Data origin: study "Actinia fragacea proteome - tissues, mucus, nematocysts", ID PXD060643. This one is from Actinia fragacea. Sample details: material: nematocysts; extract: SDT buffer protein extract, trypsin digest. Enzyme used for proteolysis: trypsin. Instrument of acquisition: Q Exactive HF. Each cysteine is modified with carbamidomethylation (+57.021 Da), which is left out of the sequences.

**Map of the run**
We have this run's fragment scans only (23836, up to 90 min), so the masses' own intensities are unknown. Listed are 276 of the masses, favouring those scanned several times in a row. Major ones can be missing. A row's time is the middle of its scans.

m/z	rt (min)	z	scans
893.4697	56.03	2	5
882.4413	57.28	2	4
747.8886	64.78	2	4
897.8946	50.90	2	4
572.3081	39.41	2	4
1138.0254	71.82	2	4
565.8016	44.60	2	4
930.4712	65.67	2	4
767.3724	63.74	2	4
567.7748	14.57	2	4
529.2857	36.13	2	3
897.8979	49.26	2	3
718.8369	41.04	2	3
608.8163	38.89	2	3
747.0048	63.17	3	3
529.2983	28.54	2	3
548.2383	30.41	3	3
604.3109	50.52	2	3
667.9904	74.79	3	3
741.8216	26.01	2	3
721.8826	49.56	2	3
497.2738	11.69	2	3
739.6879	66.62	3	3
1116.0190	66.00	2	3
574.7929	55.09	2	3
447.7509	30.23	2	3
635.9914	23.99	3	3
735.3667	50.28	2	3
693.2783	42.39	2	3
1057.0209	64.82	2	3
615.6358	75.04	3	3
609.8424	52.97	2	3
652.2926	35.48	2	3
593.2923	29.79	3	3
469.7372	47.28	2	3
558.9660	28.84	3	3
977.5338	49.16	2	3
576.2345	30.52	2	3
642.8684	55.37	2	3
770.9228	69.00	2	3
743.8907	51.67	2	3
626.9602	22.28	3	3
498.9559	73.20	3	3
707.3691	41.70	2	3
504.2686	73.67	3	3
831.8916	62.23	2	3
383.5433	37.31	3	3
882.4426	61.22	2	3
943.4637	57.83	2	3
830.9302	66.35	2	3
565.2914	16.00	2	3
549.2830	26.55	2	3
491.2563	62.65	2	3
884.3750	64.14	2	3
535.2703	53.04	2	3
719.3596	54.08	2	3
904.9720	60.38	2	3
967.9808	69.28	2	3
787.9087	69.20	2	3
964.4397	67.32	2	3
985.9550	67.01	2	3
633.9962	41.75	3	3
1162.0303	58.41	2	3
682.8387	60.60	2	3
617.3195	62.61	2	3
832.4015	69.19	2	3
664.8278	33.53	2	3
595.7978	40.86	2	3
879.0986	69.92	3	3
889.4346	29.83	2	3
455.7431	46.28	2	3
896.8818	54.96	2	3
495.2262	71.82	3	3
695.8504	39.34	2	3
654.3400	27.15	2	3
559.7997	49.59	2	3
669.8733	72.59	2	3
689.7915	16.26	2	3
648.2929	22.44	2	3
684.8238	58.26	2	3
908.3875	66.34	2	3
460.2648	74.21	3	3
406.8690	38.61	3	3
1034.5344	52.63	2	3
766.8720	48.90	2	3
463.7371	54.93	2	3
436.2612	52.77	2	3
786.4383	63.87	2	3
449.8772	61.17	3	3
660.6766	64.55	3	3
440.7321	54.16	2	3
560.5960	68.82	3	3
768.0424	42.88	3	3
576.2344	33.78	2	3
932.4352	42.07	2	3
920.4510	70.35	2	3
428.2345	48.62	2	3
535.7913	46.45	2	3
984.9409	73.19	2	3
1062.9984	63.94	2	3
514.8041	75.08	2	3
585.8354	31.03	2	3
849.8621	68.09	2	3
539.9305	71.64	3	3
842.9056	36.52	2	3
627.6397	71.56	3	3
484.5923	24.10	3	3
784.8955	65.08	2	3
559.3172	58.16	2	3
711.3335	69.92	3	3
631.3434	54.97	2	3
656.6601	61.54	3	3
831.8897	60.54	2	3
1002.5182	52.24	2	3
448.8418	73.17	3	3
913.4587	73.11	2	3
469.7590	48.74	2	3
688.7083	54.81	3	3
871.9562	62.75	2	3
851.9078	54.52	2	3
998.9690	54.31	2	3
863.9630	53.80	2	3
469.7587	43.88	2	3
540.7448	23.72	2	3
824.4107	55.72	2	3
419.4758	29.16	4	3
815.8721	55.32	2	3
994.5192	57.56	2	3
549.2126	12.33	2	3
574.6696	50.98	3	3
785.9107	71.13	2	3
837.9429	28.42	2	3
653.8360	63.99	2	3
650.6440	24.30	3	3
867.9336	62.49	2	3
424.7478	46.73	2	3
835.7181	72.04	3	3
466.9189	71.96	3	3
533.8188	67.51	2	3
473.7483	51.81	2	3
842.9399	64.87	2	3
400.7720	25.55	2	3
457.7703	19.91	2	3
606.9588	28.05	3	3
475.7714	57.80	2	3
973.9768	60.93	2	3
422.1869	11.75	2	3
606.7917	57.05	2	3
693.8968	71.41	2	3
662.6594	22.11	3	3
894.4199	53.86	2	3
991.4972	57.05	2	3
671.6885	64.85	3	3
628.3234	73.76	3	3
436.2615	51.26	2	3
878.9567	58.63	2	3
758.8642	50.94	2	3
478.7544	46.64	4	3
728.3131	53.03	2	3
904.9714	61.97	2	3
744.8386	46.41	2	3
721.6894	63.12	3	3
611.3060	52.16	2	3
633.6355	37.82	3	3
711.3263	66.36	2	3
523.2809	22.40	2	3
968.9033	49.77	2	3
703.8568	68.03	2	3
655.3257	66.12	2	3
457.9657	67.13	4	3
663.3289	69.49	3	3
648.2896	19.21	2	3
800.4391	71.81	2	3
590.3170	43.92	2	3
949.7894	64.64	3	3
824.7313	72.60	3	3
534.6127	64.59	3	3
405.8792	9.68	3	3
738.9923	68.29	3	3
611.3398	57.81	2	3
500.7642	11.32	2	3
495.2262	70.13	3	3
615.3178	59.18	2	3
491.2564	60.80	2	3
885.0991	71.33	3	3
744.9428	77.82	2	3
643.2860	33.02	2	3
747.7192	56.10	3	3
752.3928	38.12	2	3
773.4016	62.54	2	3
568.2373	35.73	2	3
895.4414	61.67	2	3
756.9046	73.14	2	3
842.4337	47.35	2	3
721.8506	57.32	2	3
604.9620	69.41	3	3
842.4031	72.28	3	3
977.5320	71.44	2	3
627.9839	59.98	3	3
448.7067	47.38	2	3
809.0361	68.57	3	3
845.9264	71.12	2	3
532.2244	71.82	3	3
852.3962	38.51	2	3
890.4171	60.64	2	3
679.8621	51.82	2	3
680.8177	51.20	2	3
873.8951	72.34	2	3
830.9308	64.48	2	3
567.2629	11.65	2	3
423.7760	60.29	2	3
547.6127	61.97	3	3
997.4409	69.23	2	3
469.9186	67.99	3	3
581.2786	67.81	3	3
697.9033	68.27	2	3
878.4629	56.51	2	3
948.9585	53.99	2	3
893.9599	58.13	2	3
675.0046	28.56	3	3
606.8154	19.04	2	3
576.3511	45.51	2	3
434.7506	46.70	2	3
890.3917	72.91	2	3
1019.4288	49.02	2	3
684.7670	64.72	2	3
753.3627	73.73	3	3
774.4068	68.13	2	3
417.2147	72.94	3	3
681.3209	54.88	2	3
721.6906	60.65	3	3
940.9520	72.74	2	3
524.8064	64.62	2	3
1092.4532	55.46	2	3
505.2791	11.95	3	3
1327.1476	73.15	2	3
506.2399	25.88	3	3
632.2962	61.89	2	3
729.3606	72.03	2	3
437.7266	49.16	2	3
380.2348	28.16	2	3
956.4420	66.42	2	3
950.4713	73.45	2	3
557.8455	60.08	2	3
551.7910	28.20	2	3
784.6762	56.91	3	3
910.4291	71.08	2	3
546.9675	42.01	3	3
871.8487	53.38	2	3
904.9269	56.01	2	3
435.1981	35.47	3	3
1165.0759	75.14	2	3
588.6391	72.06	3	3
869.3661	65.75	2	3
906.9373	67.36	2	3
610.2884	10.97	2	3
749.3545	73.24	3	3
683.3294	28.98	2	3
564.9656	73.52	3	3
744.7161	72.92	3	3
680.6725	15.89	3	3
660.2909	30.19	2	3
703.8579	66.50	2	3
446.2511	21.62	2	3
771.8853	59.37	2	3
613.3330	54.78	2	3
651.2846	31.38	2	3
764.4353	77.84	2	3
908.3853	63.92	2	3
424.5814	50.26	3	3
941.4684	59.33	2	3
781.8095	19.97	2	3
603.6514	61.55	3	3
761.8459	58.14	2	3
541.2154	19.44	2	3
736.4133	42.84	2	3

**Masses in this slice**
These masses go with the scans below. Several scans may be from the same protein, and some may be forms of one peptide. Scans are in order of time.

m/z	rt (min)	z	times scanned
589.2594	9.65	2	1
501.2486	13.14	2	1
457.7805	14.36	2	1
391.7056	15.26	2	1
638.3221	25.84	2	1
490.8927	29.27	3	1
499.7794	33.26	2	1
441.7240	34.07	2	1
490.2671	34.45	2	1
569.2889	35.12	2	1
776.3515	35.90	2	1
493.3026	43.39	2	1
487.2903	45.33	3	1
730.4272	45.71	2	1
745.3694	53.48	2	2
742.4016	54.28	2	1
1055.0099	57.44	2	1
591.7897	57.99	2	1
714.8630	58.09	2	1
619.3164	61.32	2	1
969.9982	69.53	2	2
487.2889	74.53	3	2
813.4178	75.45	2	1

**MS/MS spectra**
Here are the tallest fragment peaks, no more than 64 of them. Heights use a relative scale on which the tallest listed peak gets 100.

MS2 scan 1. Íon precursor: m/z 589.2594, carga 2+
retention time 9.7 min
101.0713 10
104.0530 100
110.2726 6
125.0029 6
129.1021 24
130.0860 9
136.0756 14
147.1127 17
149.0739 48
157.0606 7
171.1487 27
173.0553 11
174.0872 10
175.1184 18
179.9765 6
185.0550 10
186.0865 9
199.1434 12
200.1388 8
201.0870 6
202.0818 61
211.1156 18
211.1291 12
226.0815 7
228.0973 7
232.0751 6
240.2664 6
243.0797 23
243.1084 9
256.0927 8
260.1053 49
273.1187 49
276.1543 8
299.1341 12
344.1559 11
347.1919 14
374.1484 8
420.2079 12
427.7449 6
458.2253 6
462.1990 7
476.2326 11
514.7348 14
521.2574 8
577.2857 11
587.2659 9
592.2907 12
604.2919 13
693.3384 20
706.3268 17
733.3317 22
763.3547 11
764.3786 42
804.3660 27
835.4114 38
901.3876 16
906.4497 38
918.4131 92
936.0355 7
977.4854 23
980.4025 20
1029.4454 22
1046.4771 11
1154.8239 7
Peak labels: 101.0713 -> immonium Q | 104.0530 -> immonium M | 129.1021 -> y1-H2O | 130.0860 -> y1-NH3 | 147.1127 -> y1 | 243.0797 -> b2-NH3 | 260.1053 -> b2 | 276.1543 -> y2 | 347.1919 -> y3 | 374.1484 -> b3 | 458.2253 -> y4-H2O | 476.2326 -> y4 | 514.7348 -> y9-H2O^2 | 587.2659 -> y5-NH3 | 604.2919 -> y5 | 733.3317 -> y6 | 804.3660 -> y7 | 901.3876 -> y8-NH3 | 918.4131 -> y8 | 1029.4454 -> y9-NH3 | 1046.4771 -> y9
Potential peptides:
#1 MQNAEQEAEK | confident
Source protein: Rootletin-like isoform X2 (LOC116290534, A0A6P8HLA1, Actinia tenebrosa)

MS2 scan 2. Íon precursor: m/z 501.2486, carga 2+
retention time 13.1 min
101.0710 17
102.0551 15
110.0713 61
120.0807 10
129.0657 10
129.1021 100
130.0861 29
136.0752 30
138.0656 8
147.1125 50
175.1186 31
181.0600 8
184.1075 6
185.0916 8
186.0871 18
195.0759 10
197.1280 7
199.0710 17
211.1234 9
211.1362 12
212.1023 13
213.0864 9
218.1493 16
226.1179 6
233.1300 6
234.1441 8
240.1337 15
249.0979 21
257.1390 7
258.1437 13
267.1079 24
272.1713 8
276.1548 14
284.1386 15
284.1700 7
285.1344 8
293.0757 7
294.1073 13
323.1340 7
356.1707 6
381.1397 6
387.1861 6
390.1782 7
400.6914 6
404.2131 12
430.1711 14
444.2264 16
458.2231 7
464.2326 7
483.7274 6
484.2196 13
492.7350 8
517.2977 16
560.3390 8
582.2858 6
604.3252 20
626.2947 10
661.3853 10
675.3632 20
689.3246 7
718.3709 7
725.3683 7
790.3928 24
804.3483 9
Peak labels: 101.0710 -> immonium Q | 102.0551 -> immonium E | 129.1021 -> y1-H2O | 130.0861 -> y1-NH3 | 147.1125 -> y1 | 184.1075 -> a2 | 195.0759 -> b2-NH3 | 212.1023 -> b2 | 258.1437 -> y2-H2O | 276.1548 -> y2 | 381.1397 -> b4-NH3 | 387.1861 -> y3-NH3 | 404.2131 -> y3 | 444.2264 -> y8^2 | 458.2231 -> int SIQE | 492.7350 -> prec-NH3^2 | 517.2977 -> y4 | 604.3252 -> y5 | 675.3632 -> y6 | 790.3928 -> y7
Potential peptides:
#1 NPDASIQEK | confident
Source protein: Peroxisomal multifunctional enzyme type 2 (LOC116294223, A0A6P8HYD9, Actinia tenebrosa)

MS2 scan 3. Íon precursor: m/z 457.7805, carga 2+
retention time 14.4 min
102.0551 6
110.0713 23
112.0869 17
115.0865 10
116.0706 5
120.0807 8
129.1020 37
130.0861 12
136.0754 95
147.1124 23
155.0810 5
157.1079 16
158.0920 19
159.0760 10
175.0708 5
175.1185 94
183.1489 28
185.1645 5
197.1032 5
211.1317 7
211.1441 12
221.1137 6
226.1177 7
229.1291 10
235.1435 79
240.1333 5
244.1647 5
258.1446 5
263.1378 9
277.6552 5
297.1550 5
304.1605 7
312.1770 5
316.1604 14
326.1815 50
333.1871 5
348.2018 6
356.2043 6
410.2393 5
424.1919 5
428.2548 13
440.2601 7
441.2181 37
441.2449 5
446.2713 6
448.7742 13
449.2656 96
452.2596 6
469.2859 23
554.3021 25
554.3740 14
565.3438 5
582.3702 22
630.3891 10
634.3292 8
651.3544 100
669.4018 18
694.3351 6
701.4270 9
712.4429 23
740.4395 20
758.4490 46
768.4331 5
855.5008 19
Peak labels: 112.0869 -> immonium R-NH3 | 157.1079 -> y1-H2O | 158.0920 -> y1-NH3 | 159.0760 -> int SA | 175.1185 -> y1 | 197.1032 -> b2-NH3 | 229.1291 -> y2-NH3 | 316.1604 -> y3-NH3 | 333.1871 -> y3 | 356.2043 -> b4 | 446.2713 -> y4 | 448.7742 -> prec-H2O^2 | 449.2656 -> prec-NH3^2 | 452.2596 -> b5-NH3 | 469.2859 -> b5 | 554.3740 -> a6 | 565.3438 -> b6-NH3 | 582.3702 -> b6 | 630.3891 -> y6 | 669.4018 -> b7 | 701.4270 -> y7 | 712.4429 -> a8 | 740.4395 -> b8 | 758.4490 -> y8
Potential peptides:
#1 RGAAIISAR | confident
Source protein: Malate dehydrogenase (LOC116288374, A0A6P8HEL0, Actinia tenebrosa)

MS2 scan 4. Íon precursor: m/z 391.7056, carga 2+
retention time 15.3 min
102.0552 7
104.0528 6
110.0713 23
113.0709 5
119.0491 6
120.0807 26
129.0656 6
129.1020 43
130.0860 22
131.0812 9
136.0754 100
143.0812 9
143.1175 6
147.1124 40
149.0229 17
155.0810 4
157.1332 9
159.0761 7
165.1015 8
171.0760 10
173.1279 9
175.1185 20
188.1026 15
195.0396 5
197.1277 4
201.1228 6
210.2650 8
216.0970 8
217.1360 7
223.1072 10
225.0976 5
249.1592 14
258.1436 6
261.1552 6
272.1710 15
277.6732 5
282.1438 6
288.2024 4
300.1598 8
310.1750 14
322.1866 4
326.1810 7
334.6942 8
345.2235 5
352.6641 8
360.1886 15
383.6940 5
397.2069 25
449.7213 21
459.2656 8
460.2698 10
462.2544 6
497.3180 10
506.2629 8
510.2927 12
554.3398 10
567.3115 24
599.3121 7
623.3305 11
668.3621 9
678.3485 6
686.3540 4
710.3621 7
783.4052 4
Peak labels: 129.1020 -> y1-H2O | 130.0860 -> y1-NH3 | 136.0754 -> immonium Y | 147.1124 -> y1 | 188.1026 -> a2 | 216.0970 -> b2 | 258.1436 -> int GLS | 310.1750 -> y2 | 397.2069 -> y3 | 510.2927 -> y4 | 567.3115 -> y5 | 668.3621 -> y6
Potential peptides:
#1 NTGLSYK | confident
Source protein: Mammalian ependymin-related protein 1-like isoform X1 (LOC116299585, A0A6P8IAB4, Actinia tenebrosa)

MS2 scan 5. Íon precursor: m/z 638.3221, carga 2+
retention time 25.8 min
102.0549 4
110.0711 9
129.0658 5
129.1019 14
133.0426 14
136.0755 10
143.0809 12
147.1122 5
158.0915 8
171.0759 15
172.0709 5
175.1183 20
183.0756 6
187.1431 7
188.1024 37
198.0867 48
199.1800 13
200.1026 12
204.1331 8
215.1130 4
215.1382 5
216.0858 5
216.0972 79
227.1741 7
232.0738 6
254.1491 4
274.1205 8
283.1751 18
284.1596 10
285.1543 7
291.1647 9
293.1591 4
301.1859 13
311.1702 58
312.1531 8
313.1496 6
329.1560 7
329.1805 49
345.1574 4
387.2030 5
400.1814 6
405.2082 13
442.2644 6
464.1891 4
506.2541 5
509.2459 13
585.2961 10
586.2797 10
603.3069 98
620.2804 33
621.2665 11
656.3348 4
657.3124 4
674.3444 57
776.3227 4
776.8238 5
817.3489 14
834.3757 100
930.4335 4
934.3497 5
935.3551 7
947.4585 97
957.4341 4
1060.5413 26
Peak labels: 129.1019 -> y1-H2O | 133.0426 -> immonium C(cam) | 147.1122 -> y1 | 187.1431 -> int TI-CO | 188.1024 -> a2 | 198.0867 -> b2-H2O | 199.1800 -> int II-CO | 204.1331 -> y2 | 215.1382 -> int TI | 216.0972 -> b2 | 227.1741 -> int II | 232.0738 -> int CA | 274.1205 -> int IC | 291.1647 -> y3 | 301.1859 -> a3 | 311.1702 -> b3-H2O | 312.1531 -> b3-NH3 | 313.1496 -> int PTN | 329.1805 -> b3 | 345.1574 -> int ICA | 387.2030 -> int IIC | 400.1814 -> int PTNS | 405.2082 -> y4 | 442.2644 -> b4 | 506.2541 -> y5 | 585.2961 -> y6-H2O | 586.2797 -> y6-NH3 | 603.3069 -> y6 | 656.3348 -> y7-H2O | 657.3124 -> y7-NH3 | 674.3444 -> y7 | 817.3489 -> y8-NH3 | 834.3757 -> y8 | 930.4335 -> y9-NH3 | 947.4585 -> y9 | 1060.5413 -> y10
Potential peptides:
#1 NTIICAPTNSGK | confident
Source protein: RNA helicase (LOC116289777, A0A6P8HAF5, Actinia tenebrosa)

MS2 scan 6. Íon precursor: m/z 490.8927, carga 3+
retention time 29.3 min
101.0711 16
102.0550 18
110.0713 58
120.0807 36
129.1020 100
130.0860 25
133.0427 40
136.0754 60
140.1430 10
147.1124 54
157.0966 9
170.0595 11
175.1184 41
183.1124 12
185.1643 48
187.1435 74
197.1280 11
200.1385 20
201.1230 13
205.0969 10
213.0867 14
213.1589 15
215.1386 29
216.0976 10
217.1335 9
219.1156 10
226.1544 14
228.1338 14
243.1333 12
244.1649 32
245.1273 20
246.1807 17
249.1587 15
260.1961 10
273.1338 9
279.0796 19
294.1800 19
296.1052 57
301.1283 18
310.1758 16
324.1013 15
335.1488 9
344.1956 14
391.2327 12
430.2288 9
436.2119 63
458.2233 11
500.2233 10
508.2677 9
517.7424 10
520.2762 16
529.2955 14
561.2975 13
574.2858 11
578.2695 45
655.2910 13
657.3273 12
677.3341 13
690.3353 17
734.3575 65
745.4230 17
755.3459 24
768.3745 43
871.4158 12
Peak labels: no assignments
Potential peptides: none found

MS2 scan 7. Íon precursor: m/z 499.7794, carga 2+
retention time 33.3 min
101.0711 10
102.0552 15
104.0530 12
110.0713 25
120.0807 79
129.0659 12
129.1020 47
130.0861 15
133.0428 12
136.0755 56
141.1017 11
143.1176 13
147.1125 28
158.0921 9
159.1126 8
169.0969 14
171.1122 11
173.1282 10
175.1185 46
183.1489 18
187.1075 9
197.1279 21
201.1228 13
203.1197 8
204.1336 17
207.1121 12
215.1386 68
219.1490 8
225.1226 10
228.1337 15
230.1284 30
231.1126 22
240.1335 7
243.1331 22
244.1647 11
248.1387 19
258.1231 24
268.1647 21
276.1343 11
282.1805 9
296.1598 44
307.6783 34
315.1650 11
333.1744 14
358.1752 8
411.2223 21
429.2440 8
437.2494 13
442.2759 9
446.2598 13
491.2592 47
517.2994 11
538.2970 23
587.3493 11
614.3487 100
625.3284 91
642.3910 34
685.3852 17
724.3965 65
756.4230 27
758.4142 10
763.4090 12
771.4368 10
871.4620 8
Peak labels: 102.0552 -> a1 | 129.1020 -> y1-H2O | 130.0861 -> y1-NH3 | 147.1125 -> y1 | 187.1075 -> y2-NH3 | 204.1336 -> y2 | 215.1386 -> a2 | 225.1226 -> b2-H2O | 240.1335 -> int AAP | 243.1331 -> b2 | 282.1805 -> int PAL | 296.1598 -> b3-H2O | 307.6783 -> y6^2 | 315.1650 -> y3-H2O | 333.1744 -> y3 | 411.2223 -> int PALE | 446.2598 -> y4 | 517.2994 -> y5 | 614.3487 -> y6 | 685.3852 -> y7 | 756.4230 -> y8
Potential peptides:
#1 ELAAPALEGK | confident
Source protein: RNA helicase (LOC116289777, A0A6P8HAF5, Actinia tenebrosa)

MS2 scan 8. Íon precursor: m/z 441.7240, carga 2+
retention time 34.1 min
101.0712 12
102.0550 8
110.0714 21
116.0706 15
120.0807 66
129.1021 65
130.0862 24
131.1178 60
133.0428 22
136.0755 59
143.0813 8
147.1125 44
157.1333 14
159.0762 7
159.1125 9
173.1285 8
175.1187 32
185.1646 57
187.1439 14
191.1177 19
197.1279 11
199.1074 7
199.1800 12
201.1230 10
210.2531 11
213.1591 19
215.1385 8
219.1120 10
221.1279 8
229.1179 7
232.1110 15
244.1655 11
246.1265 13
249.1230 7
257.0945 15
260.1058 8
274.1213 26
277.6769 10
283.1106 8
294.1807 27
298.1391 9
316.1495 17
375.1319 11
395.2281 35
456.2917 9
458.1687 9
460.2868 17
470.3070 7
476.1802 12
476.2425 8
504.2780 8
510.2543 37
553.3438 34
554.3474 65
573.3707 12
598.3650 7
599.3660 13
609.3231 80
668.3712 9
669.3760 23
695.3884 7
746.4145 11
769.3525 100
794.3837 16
Peak labels: 120.0807 -> immonium F | 129.1021 -> y1-H2O | 130.0862 -> y1-NH3 | 133.0428 -> immonium C(cam) | 147.1125 -> y1 | 246.1265 -> a2 | 274.1213 -> b2 | 294.1807 -> y2 | 298.1391 -> int VDT-H2O | 316.1495 -> int VDT | 375.1319 -> int CVD | 395.2281 -> y3 | 476.1802 -> int CVDT | 510.2543 -> y4 | 609.3231 -> y5 | 769.3525 -> y6
Potential peptides:
#1 LCVDTFK | confident
Source protein: Retinal dehydrogenase 1-like (LOC116308659, A0A6P8J5M4, Actinia tenebrosa)

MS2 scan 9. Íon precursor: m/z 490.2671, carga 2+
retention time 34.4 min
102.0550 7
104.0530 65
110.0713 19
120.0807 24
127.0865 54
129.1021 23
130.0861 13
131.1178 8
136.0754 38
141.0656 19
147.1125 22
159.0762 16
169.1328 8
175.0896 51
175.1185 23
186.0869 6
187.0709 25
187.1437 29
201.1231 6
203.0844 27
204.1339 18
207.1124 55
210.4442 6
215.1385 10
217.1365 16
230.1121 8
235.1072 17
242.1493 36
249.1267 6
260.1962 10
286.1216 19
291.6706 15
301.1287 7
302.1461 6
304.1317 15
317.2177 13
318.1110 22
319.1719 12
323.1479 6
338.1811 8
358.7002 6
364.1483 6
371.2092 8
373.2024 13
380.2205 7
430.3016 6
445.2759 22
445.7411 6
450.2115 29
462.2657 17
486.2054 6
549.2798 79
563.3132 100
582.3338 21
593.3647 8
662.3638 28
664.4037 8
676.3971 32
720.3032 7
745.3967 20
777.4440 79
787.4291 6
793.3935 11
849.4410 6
Peak labels: 104.0530 -> immonium M | 175.0896 -> a2 | 175.1185 -> y1 | 203.0844 -> b2 | 286.1216 -> b3-H2O | 304.1317 -> b3 | 380.2205 -> y7-H2O^2 | 445.7411 -> y8-H2O^2 | 462.2657 -> y4 | 563.3132 -> y5 | 676.3971 -> y6 | 777.4440 -> y7
Potential peptides:
#1 AMTITSSLR | confident
Source protein: Retinal dehydrogenase 1-like (LOC116308659, A0A6P8J5M4, Actinia tenebrosa)

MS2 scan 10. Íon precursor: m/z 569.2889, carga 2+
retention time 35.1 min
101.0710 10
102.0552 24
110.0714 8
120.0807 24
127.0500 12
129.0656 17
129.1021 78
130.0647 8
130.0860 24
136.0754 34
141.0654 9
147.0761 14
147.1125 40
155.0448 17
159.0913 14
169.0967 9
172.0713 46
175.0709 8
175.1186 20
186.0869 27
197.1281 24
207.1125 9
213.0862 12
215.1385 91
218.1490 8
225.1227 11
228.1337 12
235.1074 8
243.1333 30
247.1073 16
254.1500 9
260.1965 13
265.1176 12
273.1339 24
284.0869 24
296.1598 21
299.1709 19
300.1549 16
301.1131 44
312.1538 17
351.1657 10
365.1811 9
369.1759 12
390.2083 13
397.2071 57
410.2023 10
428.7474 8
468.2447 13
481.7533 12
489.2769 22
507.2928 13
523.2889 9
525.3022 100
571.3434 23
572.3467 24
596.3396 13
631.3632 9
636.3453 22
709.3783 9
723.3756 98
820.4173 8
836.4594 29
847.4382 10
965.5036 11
Peak labels: 101.0710 -> immonium Q | 102.0552 -> immonium E | 120.0807 -> immonium F | 155.0448 -> b2-NH3 | 172.0713 -> b2 | 175.1186 -> y1 | 284.0869 -> b3-NH3 | 301.1131 -> b3 | 390.2083 -> y3 | 489.2769 -> y4 | 636.3453 -> y5 | 723.3756 -> y6 | 836.4594 -> y7 | 965.5036 -> y8
Potential peptides:
#1 GNEISFVQSR as its M+1 isotope | confident
Source protein: RNA helicase (LOC116289777, A0A6P8HAF5, Actinia tenebrosa)

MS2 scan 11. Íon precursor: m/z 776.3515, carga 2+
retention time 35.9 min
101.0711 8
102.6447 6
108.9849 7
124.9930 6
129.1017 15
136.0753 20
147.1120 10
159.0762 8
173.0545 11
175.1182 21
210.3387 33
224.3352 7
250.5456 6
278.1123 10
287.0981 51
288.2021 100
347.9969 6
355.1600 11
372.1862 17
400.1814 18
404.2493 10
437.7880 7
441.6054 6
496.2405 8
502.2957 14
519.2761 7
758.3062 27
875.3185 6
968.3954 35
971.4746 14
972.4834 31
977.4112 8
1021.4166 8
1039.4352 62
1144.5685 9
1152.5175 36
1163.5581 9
Peak labels: 129.1017 -> y1-H2O | 147.1120 -> y1 | 173.0545 -> b2 | 287.0981 -> b3 | 372.1862 -> a4 | 400.1814 -> b4 | 404.2493 -> y4 | 496.2405 -> b5-NH3 | 519.2761 -> y5 | 968.3954 -> y9 | 1021.4166 -> y10-H2O | 1039.4352 -> y10 | 1152.5175 -> y11
Potential peptides:
#1 DGNILASCSDDGTVK | confident
Source protein: Probable cytosolic iron-sulfur protein assembly protein CIAO1 homolog (LOC116298267, A0A6P8IB15, Actinia tenebrosa)

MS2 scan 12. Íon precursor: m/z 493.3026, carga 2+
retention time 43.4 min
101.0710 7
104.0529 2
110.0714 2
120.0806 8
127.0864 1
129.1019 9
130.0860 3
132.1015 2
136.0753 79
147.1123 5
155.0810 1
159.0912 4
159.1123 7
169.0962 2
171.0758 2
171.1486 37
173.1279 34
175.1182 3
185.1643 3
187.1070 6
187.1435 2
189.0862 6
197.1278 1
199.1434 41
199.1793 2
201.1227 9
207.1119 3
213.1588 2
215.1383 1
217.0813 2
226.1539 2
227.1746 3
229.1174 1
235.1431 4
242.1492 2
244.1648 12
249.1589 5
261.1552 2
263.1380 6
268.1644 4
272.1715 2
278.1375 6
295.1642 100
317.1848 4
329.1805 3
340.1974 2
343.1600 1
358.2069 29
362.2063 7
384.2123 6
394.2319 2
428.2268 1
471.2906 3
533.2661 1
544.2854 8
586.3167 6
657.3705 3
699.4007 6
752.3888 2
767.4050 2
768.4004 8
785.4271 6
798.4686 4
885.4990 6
Peak labels: no assignments
Potential peptides: none found
Some peaks fit a peptide that may have been co-isolated: TVQLWPGGK [z=2] - 147.1123 -> y1 | 201.1227 -> b2 | 261.1552 -> y3 | 329.1805 -> b3 | 358.2069 -> y4 | 544.2854 -> y5 | 657.3705 -> y6 | 785.4271 -> y7

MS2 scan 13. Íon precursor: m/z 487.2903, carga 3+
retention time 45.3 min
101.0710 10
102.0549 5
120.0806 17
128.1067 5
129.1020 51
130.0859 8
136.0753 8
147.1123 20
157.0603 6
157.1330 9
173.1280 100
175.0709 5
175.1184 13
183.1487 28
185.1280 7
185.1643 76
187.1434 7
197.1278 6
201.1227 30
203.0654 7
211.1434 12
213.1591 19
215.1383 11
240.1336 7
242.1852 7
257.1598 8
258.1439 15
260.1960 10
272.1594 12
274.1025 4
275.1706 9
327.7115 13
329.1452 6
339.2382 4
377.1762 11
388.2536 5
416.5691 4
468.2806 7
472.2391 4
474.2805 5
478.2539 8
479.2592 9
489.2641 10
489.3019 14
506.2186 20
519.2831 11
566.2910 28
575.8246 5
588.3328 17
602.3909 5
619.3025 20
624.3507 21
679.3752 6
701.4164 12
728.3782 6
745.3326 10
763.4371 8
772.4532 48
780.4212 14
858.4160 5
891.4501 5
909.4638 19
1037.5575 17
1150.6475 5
Peak labels: 101.0710 -> immonium Q | 102.0549 -> immonium E | 120.0806 -> immonium F | 129.1020 -> y1-H2O | 130.0859 -> y1-NH3 | 147.1123 -> y1 | 185.1643 -> a2 | 213.1591 -> b2 | 240.1336 -> y4^2 | 257.1598 -> y2-H2O | 258.1439 -> y2-NH3 | 275.1706 -> y2 | 339.2382 -> int PLK | 416.5691 -> y11^3 | 468.2806 -> int PLKE | 479.2592 -> y4 | 519.2831 -> y9^2 | 566.2910 -> y5 | 575.8246 -> y10^2 | 624.3507 -> y11^2 | 679.3752 -> y6 | 780.4212 -> y7 | 891.4501 -> y8-H2O | 909.4638 -> y8 | 1037.5575 -> y9 | 1150.6475 -> y10
Potential peptides:
#1 LVPLKETISGFQK | confident
Source protein: ATP synthase subunit beta (LOC116305101, A0A6P8IV21, Actinia tenebrosa)
Probable second peptide in the scan: SDALKDDIITLQK [z=3] - 203.0654 -> b2 | 274.1025 -> b3 | 388.2536 -> y3 | 489.3019 -> y4 | 745.3326 -> b7 | 858.4160 -> b8

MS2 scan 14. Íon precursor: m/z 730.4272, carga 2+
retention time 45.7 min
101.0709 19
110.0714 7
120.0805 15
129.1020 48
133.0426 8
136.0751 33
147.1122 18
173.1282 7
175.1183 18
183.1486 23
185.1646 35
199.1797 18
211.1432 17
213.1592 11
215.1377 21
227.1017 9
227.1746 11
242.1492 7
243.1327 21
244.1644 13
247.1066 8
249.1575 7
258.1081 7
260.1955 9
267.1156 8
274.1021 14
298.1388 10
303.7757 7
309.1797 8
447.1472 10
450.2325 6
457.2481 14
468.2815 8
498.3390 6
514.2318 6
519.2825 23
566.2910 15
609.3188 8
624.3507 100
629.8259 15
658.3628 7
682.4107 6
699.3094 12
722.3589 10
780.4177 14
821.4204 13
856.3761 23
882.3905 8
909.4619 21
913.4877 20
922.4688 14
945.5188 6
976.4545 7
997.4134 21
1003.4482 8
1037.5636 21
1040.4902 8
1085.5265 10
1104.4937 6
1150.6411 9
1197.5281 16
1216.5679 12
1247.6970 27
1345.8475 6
Same neutral mass as scan 13, at another charge and at about the same time. Recurring here: scan 13's y1, y5, y7, y8, y9, y9^2, y10 and y11^2.
Peak labels: 101.0709 -> immonium Q | 120.0805 -> immonium F | 129.1020 -> y1-H2O | 147.1122 -> y1 | 185.1646 -> a2 | 213.1592 -> b2 | 468.2815 -> int PLKE | 519.2825 -> y9^2 | 566.2910 -> y5 | 624.3507 -> y11^2 | 682.4107 -> int PLKETI | 780.4177 -> y7 | 909.4619 -> y8 | 1037.5636 -> y9 | 1150.6411 -> y10 | 1247.6970 -> y11
Potential peptides:
#1 LVPLKETISGFQK | confident
Source protein: ATP synthase subunit beta (LOC116305101, A0A6P8IV21, Actinia tenebrosa)
Probable second peptide in the scan: YTTVDCPTYWR [z=2] - 175.1183 -> y1 | 722.3589 -> y5 | 882.3905 -> y6 | 997.4134 -> y7 | 1197.5281 -> y9

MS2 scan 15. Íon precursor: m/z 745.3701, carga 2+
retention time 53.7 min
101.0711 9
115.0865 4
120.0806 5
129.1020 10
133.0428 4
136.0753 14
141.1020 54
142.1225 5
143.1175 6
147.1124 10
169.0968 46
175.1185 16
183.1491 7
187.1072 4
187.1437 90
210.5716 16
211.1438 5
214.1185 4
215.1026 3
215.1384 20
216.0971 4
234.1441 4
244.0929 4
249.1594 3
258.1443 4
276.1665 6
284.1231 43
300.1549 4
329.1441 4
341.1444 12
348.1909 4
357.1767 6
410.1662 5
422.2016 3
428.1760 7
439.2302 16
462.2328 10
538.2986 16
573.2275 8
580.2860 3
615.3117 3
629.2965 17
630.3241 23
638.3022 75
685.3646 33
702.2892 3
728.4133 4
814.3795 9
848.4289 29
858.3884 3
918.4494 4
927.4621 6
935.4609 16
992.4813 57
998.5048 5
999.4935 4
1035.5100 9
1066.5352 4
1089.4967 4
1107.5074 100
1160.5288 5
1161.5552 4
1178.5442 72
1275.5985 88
Peak labels: 120.0806 -> immonium F | 136.0753 -> immonium Y | 141.1020 -> int PA-CO | 169.0968 -> int PA | 175.1185 -> y1 | 183.1491 -> int IP-CO | 187.1437 -> a2 | 211.1438 -> int IP | 215.1384 -> b2 | 244.0929 -> int ADG | 276.1665 -> y2 | 284.1231 -> int PAD | 341.1444 -> int PADG | 422.2016 -> y3-NH3 | 428.1760 -> int PADGS | 439.2302 -> y3 | 538.2986 -> y4 | 629.2965 -> y11-H2O^2 | 638.3022 -> y11^2 | 685.3646 -> y5 | 848.4289 -> y6 | 935.4609 -> y7 | 992.4813 -> y8 | 1089.4967 -> y9-H2O | 1107.5074 -> y9 | 1160.5288 -> y10-H2O | 1178.5442 -> y10 | 1275.5985 -> y11
Potential peptides:
#1 TIPADGSYFVYTR | confident
Source protein: Retinal dehydrogenase 1-like (LOC116308659, A0A6P8J5M4, Actinia tenebrosa)

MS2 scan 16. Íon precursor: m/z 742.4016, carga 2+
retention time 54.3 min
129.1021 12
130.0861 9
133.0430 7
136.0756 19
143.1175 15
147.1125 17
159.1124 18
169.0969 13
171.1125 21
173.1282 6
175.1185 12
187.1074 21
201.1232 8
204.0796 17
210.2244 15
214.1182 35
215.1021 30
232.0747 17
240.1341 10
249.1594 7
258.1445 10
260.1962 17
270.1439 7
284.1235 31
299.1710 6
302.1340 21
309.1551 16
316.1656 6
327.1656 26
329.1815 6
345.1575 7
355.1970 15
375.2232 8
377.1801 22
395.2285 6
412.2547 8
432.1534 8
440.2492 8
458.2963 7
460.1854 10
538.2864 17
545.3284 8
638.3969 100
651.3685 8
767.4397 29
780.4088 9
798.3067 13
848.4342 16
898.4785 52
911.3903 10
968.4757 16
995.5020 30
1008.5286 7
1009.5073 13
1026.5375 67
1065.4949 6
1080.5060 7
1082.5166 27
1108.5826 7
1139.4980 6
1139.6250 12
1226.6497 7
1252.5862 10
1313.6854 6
Peak labels: 143.1175 -> a2 | 171.1125 -> b2 | 175.1185 -> y1 | 240.1341 -> b3-H2O | 258.1445 -> b3 | 284.1235 -> int EPG | 327.1656 -> b4-H2O | 329.1815 -> int SIQ | 440.2492 -> b5-H2O | 638.3969 -> y6 | 767.4397 -> y7 | 898.4785 -> y8 | 1008.5286 -> y9-H2O | 1009.5073 -> y9-NH3 | 1026.5375 -> y9 | 1080.5060 -> b11-NH3 | 1139.6250 -> y10 | 1226.6497 -> y11 | 1313.6854 -> y12
Potential peptides:
#1 GLSSIQMEPGPVIR | confident
Source protein: Cyclic GMP-AMP synthase-like (LOC116295534, A0A6P8I2W2, Actinia tenebrosa)
Probable second peptide in the scan: VDSVNGMEIYDIK [z=2] - 147.1125 -> y1 | 215.1021 -> b2 | 260.1962 -> y2 | 302.1340 -> b3 | 375.2232 -> y3 | 538.2864 -> y4 | 651.3685 -> y5 | 780.4088 -> y6 | 968.4757 -> y8 | 1082.5166 -> y9

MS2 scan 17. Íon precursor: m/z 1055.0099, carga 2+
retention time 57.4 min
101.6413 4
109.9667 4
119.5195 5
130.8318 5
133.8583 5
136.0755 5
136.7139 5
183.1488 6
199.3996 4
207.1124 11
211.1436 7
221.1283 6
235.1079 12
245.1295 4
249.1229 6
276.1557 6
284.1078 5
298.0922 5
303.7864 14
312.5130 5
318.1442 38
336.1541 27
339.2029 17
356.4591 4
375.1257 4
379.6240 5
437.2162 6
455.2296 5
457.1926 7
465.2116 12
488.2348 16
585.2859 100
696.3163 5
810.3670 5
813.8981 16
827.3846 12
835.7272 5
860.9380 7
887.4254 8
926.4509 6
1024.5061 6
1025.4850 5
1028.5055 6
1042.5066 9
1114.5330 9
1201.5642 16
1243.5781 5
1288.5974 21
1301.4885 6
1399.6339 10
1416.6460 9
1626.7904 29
Peak labels: 183.1488 -> int PL-CO | 207.1124 -> a2 | 211.1436 -> int PL | 221.1283 -> int FT-CO | 235.1079 -> b2 | 245.1295 -> int FP | 249.1229 -> int FT | 276.1557 -> y2 | 318.1442 -> b3-H2O | 336.1541 -> b3 | 339.2029 -> int PLQ | 437.2162 -> int NQPP | 465.2116 -> b4-H2O | 488.2348 -> y4 | 585.2859 -> y5 | 696.3163 -> y6-NH3 | 810.3670 -> y7-NH3 | 813.8981 -> y15^2 | 827.3846 -> y7 | 887.4254 -> y16^2 | 926.4509 -> y8 | 1114.5330 -> y10 | 1201.5642 -> y11 | 1288.5974 -> y12 | 1399.6339 -> y13-NH3 | 1416.6460 -> y13 | 1626.7904 -> y15
Potential peptides:
#1 SFTFPLQSSSTVNQPPDEK | confident
Source protein: non-specific serine/threonine protein kinase (LOC116300045, A0A6P8IBI6, Actinia tenebrosa)

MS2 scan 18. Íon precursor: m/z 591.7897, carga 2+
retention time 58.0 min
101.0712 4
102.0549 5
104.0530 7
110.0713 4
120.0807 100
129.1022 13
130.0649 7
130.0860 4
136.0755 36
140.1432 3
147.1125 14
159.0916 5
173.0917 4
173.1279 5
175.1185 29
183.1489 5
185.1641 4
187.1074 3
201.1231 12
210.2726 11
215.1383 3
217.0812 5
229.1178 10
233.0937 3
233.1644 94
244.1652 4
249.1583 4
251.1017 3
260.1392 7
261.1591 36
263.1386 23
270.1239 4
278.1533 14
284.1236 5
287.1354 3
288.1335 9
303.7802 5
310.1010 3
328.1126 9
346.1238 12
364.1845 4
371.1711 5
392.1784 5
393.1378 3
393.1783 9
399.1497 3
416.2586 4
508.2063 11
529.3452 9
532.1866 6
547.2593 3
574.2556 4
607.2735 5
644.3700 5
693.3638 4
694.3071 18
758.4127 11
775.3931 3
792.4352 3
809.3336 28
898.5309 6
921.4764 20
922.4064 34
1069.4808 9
Peak labels: 104.0530 -> immonium M | 120.0807 -> immonium F | 129.1022 -> y1-H2O | 130.0860 -> y1-NH3 | 147.1125 -> y1 | 187.1074 -> int SV | 201.1231 -> int LD-CO | 229.1178 -> int LD | 233.1644 -> a2 | 261.1591 -> b2 | 278.1533 -> y2 | 393.1783 -> y3 | 508.2063 -> y4 | 607.2735 -> y5 | 694.3071 -> y6 | 809.3336 -> y7 | 1069.4808 -> y9
Potential peptides:
#1 LFLDSVDDMK | confident
Source protein: Retinal dehydrogenase 1-like (LOC116308659, A0A6P8J5M4, Actinia tenebrosa)

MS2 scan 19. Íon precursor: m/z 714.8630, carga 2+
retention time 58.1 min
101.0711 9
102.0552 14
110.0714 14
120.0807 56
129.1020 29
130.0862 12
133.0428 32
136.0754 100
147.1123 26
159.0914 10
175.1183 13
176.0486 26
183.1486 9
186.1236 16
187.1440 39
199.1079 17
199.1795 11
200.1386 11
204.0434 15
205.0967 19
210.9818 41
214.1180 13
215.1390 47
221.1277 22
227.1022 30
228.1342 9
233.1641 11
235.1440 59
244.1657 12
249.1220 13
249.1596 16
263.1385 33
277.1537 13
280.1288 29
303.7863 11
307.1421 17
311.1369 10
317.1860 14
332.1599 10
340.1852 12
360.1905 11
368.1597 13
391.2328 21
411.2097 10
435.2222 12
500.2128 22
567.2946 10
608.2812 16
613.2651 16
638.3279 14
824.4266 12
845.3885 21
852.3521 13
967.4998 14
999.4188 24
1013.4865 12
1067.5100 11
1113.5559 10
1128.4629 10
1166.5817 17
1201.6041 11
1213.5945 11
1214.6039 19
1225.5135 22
Peak labels: 101.0711 -> immonium Q | 120.0807 -> immonium F | 129.1020 -> y1-H2O | 130.0862 -> y1-NH3 | 133.0428 -> immonium C(cam) | 136.0754 -> immonium Y | 147.1123 -> y1 | 235.1440 -> a2 | 263.1385 -> b2 | 307.1421 -> y2 | 567.2946 -> y4 | 638.3279 -> y5 | 824.4266 -> y7 | 845.3885 -> b8-NH3 | 1067.5100 -> y9 | 1166.5817 -> y10
Potential peptides:
#1 YVVDQSVAFLCK | confident
Source protein: RNA helicase (LOC116289777, A0A6P8HAF5, Actinia tenebrosa)

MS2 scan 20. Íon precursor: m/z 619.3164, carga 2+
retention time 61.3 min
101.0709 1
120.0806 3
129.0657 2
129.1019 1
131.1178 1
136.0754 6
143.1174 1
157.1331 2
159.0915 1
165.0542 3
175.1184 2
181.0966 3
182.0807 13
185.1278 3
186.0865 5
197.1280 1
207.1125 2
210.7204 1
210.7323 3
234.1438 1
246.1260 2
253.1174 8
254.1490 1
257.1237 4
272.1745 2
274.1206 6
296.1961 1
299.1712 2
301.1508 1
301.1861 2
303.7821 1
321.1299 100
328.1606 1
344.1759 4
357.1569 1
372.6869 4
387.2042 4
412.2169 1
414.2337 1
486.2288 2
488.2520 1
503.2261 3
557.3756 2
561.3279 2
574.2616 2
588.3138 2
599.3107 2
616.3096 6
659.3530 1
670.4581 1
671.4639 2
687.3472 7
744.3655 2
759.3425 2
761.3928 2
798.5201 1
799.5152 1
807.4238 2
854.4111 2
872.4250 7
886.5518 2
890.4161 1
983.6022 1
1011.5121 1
Peak labels: 101.0709 -> immonium Q | 136.0754 -> immonium Y | 182.0807 -> y1 | 246.1260 -> a2 | 253.1174 -> y2 | 257.1237 -> int AGQ | 274.1206 -> b2 | 299.1712 -> int GQI | 301.1508 -> int TGAA | 328.1606 -> int AAGQ | 387.2042 -> b3 | 488.2520 -> b4 | 588.3138 -> a6 | 616.3096 -> b6 | 659.3530 -> a7 | 687.3472 -> b7 | 744.3655 -> b8 | 854.4111 -> b9-H2O | 872.4250 -> b9
Potential peptides:
#1 ICITGAAGQIAY | confident
Source protein: Malate dehydrogenase (LOC116288374, A0A6P8HEL0, Actinia tenebrosa)

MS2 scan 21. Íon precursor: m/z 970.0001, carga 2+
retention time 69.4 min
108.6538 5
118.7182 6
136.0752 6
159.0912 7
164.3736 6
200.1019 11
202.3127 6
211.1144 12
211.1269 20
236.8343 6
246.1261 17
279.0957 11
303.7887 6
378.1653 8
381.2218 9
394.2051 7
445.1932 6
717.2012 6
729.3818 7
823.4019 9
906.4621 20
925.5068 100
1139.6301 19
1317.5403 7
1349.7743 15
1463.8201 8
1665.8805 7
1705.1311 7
Peak labels: 246.1261 -> a2 | 729.3818 -> y7 | 925.5068 -> y9 | 1139.6301 -> y11 | 1349.7743 -> y13 | 1463.8201 -> y15 | 1665.8805 -> y17
Potential peptides:
#1 CIDSGGPITIPVGPETLGR | probable
Source protein: ATP synthase subunit beta (LOC116305101, A0A6P8IV21, Actinia tenebrosa)

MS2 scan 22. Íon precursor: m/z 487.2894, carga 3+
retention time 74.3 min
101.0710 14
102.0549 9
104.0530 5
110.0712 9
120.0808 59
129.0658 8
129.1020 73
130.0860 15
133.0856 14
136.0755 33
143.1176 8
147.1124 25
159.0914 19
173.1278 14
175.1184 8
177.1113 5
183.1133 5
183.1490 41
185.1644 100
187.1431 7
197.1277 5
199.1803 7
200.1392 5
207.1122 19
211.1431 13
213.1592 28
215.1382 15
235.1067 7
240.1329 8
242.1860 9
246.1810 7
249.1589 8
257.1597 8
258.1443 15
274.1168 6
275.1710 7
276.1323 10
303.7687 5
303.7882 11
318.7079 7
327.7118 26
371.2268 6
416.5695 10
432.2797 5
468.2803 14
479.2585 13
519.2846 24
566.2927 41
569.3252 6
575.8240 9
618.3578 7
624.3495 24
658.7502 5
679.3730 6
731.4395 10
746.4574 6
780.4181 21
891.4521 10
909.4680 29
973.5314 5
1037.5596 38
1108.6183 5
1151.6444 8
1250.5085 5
The same precursor as scan 13, but 29 min later. The peaks in common include that scan's y6, y7, y8, y9, y9^2, y10^2, y11^2 and y11^3.
Peak labels: 101.0710 -> immonium Q | 102.0549 -> immonium E | 120.0808 -> immonium F | 129.1020 -> y1-H2O | 130.0860 -> y1-NH3 | 147.1124 -> y1 | 183.1490 -> int PL-CO | 185.1644 -> a2 | 187.1431 -> int TI-CO | 197.1277 -> int VP | 211.1431 -> int PL | 213.1592 -> b2 | 215.1382 -> int TI | 240.1329 -> y4^2 | 242.1860 -> int LK | 257.1597 -> y2-H2O | 258.1443 -> y2-NH3 | 275.1710 -> y2 | 276.1323 -> int FQ | 371.2268 -> int LKE | 416.5695 -> y11^3 | 468.2803 -> int PLKE | 479.2585 -> y4 | 519.2846 -> y9^2 | 566.2927 -> y5 | 569.3252 -> int PLKET | 575.8240 -> y10^2 | 624.3495 -> y11^2 | 679.3730 -> y6 | 780.4181 -> y7 | 891.4521 -> y8-H2O | 909.4680 -> y8 | 1037.5596 -> y9
Potential peptides:
#1 LVPLKETISGFQK | confident
Source protein: ATP synthase subunit beta (LOC116305101, A0A6P8IV21, Actinia tenebrosa)

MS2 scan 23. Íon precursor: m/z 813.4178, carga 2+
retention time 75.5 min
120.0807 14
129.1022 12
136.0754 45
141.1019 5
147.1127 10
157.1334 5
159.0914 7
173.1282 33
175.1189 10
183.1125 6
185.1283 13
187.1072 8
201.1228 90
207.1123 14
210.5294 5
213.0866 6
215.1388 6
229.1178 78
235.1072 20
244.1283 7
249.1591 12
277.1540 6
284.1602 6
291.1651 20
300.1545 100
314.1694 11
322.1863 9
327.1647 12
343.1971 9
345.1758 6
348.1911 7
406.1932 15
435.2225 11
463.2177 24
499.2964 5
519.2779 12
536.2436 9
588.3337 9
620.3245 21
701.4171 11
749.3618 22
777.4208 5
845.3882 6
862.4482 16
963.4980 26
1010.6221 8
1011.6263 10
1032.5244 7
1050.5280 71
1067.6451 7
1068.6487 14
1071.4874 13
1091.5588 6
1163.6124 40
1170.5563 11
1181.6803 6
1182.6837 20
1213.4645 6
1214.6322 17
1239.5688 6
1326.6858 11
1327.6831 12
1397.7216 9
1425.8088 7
Peak labels: 129.1022 -> y1-H2O | 136.0754 -> immonium Y | 147.1127 -> y1 | 157.1334 -> int IA-CO | 185.1283 -> int IA | 187.1072 -> y2-NH3 | 201.1228 -> a2 | 207.1123 -> int AY-CO | 215.1388 -> int TL | 229.1178 -> b2 | 235.1072 -> int AY | 249.1591 -> int YL-CO | 277.1540 -> int YL | 291.1651 -> y3 | 300.1545 -> b3 | 348.1911 -> int IAY | 406.1932 -> y4 | 435.2225 -> a4 | 463.2177 -> b4 | 519.2779 -> y5 | 620.3245 -> y6 | 749.3618 -> y7 | 862.4482 -> y8 | 963.4980 -> y9 | 1032.5244 -> y10-H2O | 1050.5280 -> y10 | 1163.6124 -> y11 | 1326.6858 -> y12 | 1327.6831 -> y12 isotope | 1397.7216 -> y13
Potential peptides:
#1 DIAYLSTLETLDSGK | confident
Source protein: Retinal dehydrogenase 1-like (LOC116308659, A0A6P8J5M4, Actinia tenebrosa)

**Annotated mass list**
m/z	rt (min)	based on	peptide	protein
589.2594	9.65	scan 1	MQNAEQEAEK	Rootletin-like isoform X2 (A0A6P8HLA1)
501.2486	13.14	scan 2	NPDASIQEK	Peroxisomal multifunctional enzyme type 2 (A0A6P8HYD9)
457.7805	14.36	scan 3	RGAAIISAR	Malate dehydrogenase (A0A6P8HEL0)
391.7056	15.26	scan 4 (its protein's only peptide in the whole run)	NTGLSYK	Mammalian ependymin-related protein 1-like isoform X1 (A0A6P8IAB4) (rests on one peptide)
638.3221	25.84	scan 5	NTIICAPTNSGK	RNA helicase (A0A6P8HAF5)
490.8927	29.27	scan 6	unknown	-
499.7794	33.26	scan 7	ELAAPALEGK	RNA helicase (A0A6P8HAF5)
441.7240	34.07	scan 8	LCVDTFK	Retinal dehydrogenase 1-like (A0A6P8J5M4)
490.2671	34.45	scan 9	AMTITSSLR	Retinal dehydrogenase 1-like (A0A6P8J5M4)
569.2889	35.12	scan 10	GNEISFVQSR as its M+1 isotope	RNA helicase (A0A6P8HAF5)
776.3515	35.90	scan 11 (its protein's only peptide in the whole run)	DGNILASCSDDGTVK	Probable cytosolic iron-sulfur protein assembly protein CIAO1 homolog (A0A6P8IB15) (rests on one peptide)
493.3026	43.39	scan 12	unknown	-
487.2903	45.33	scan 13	LVPLKETISGFQK	ATP synthase subunit beta (A0A6P8IV21)
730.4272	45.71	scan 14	LVPLKETISGFQK	ATP synthase subunit beta (A0A6P8IV21)
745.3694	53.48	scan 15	TIPADGSYFVYTR	Retinal dehydrogenase 1-like (A0A6P8J5M4)
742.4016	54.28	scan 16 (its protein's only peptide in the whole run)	GLSSIQMEPGPVIR	Cyclic GMP-AMP synthase-like (A0A6P8I2W2) (rests on one peptide)
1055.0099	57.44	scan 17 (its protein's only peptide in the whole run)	SFTFPLQSSSTVNQPPDEK	non-specific serine/threonine protein kinase (A0A6P8IBI6) (rests on one peptide)
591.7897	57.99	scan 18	LFLDSVDDMK	Retinal dehydrogenase 1-like (A0A6P8J5M4)
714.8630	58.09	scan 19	YVVDQSVAFLCK	RNA helicase (A0A6P8HAF5)
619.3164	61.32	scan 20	ICITGAAGQIAY	Malate dehydrogenase (A0A6P8HEL0)
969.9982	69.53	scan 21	CIDSGGPITIPVGPETLGR	ATP synthase subunit beta (A0A6P8IV21)
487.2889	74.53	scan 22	LVPLKETISGFQK	ATP synthase subunit beta (A0A6P8IV21)
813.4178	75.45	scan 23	DIAYLSTLETLDSGK	Retinal dehydrogenase 1-like (A0A6P8J5M4)

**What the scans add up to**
- Scans 3 and 20: 2 peptides of Malate dehydrogenase (LOC116288374, A0A6P8HEL0, Actinia tenebrosa). These scans cover residues 7-18 and 230-238 of its 333 residues.
- Scans 5, 7, 10 and 19: 4 peptides of RNA helicase (LOC116289777, A0A6P8HAF5, Actinia tenebrosa). These scans cover residues 571-592, 1028-1037 and 1117-1128 of its 1247 residues.
- Scans 8, 9, 15, 18 and 23: 5 peptides of Retinal dehydrogenase 1-like (LOC116308659, A0A6P8J5M4, Actinia tenebrosa). These scans cover residues 94-125, 138-150 and 434-442 of its 495 residues.
- Scans 13, 14, 21 and 22: 2 peptides of ATP synthase subunit beta (LOC116305101, A0A6P8IV21, Actinia tenebrosa). These scans cover residues 153-171 and 509-521 of its 556 residues.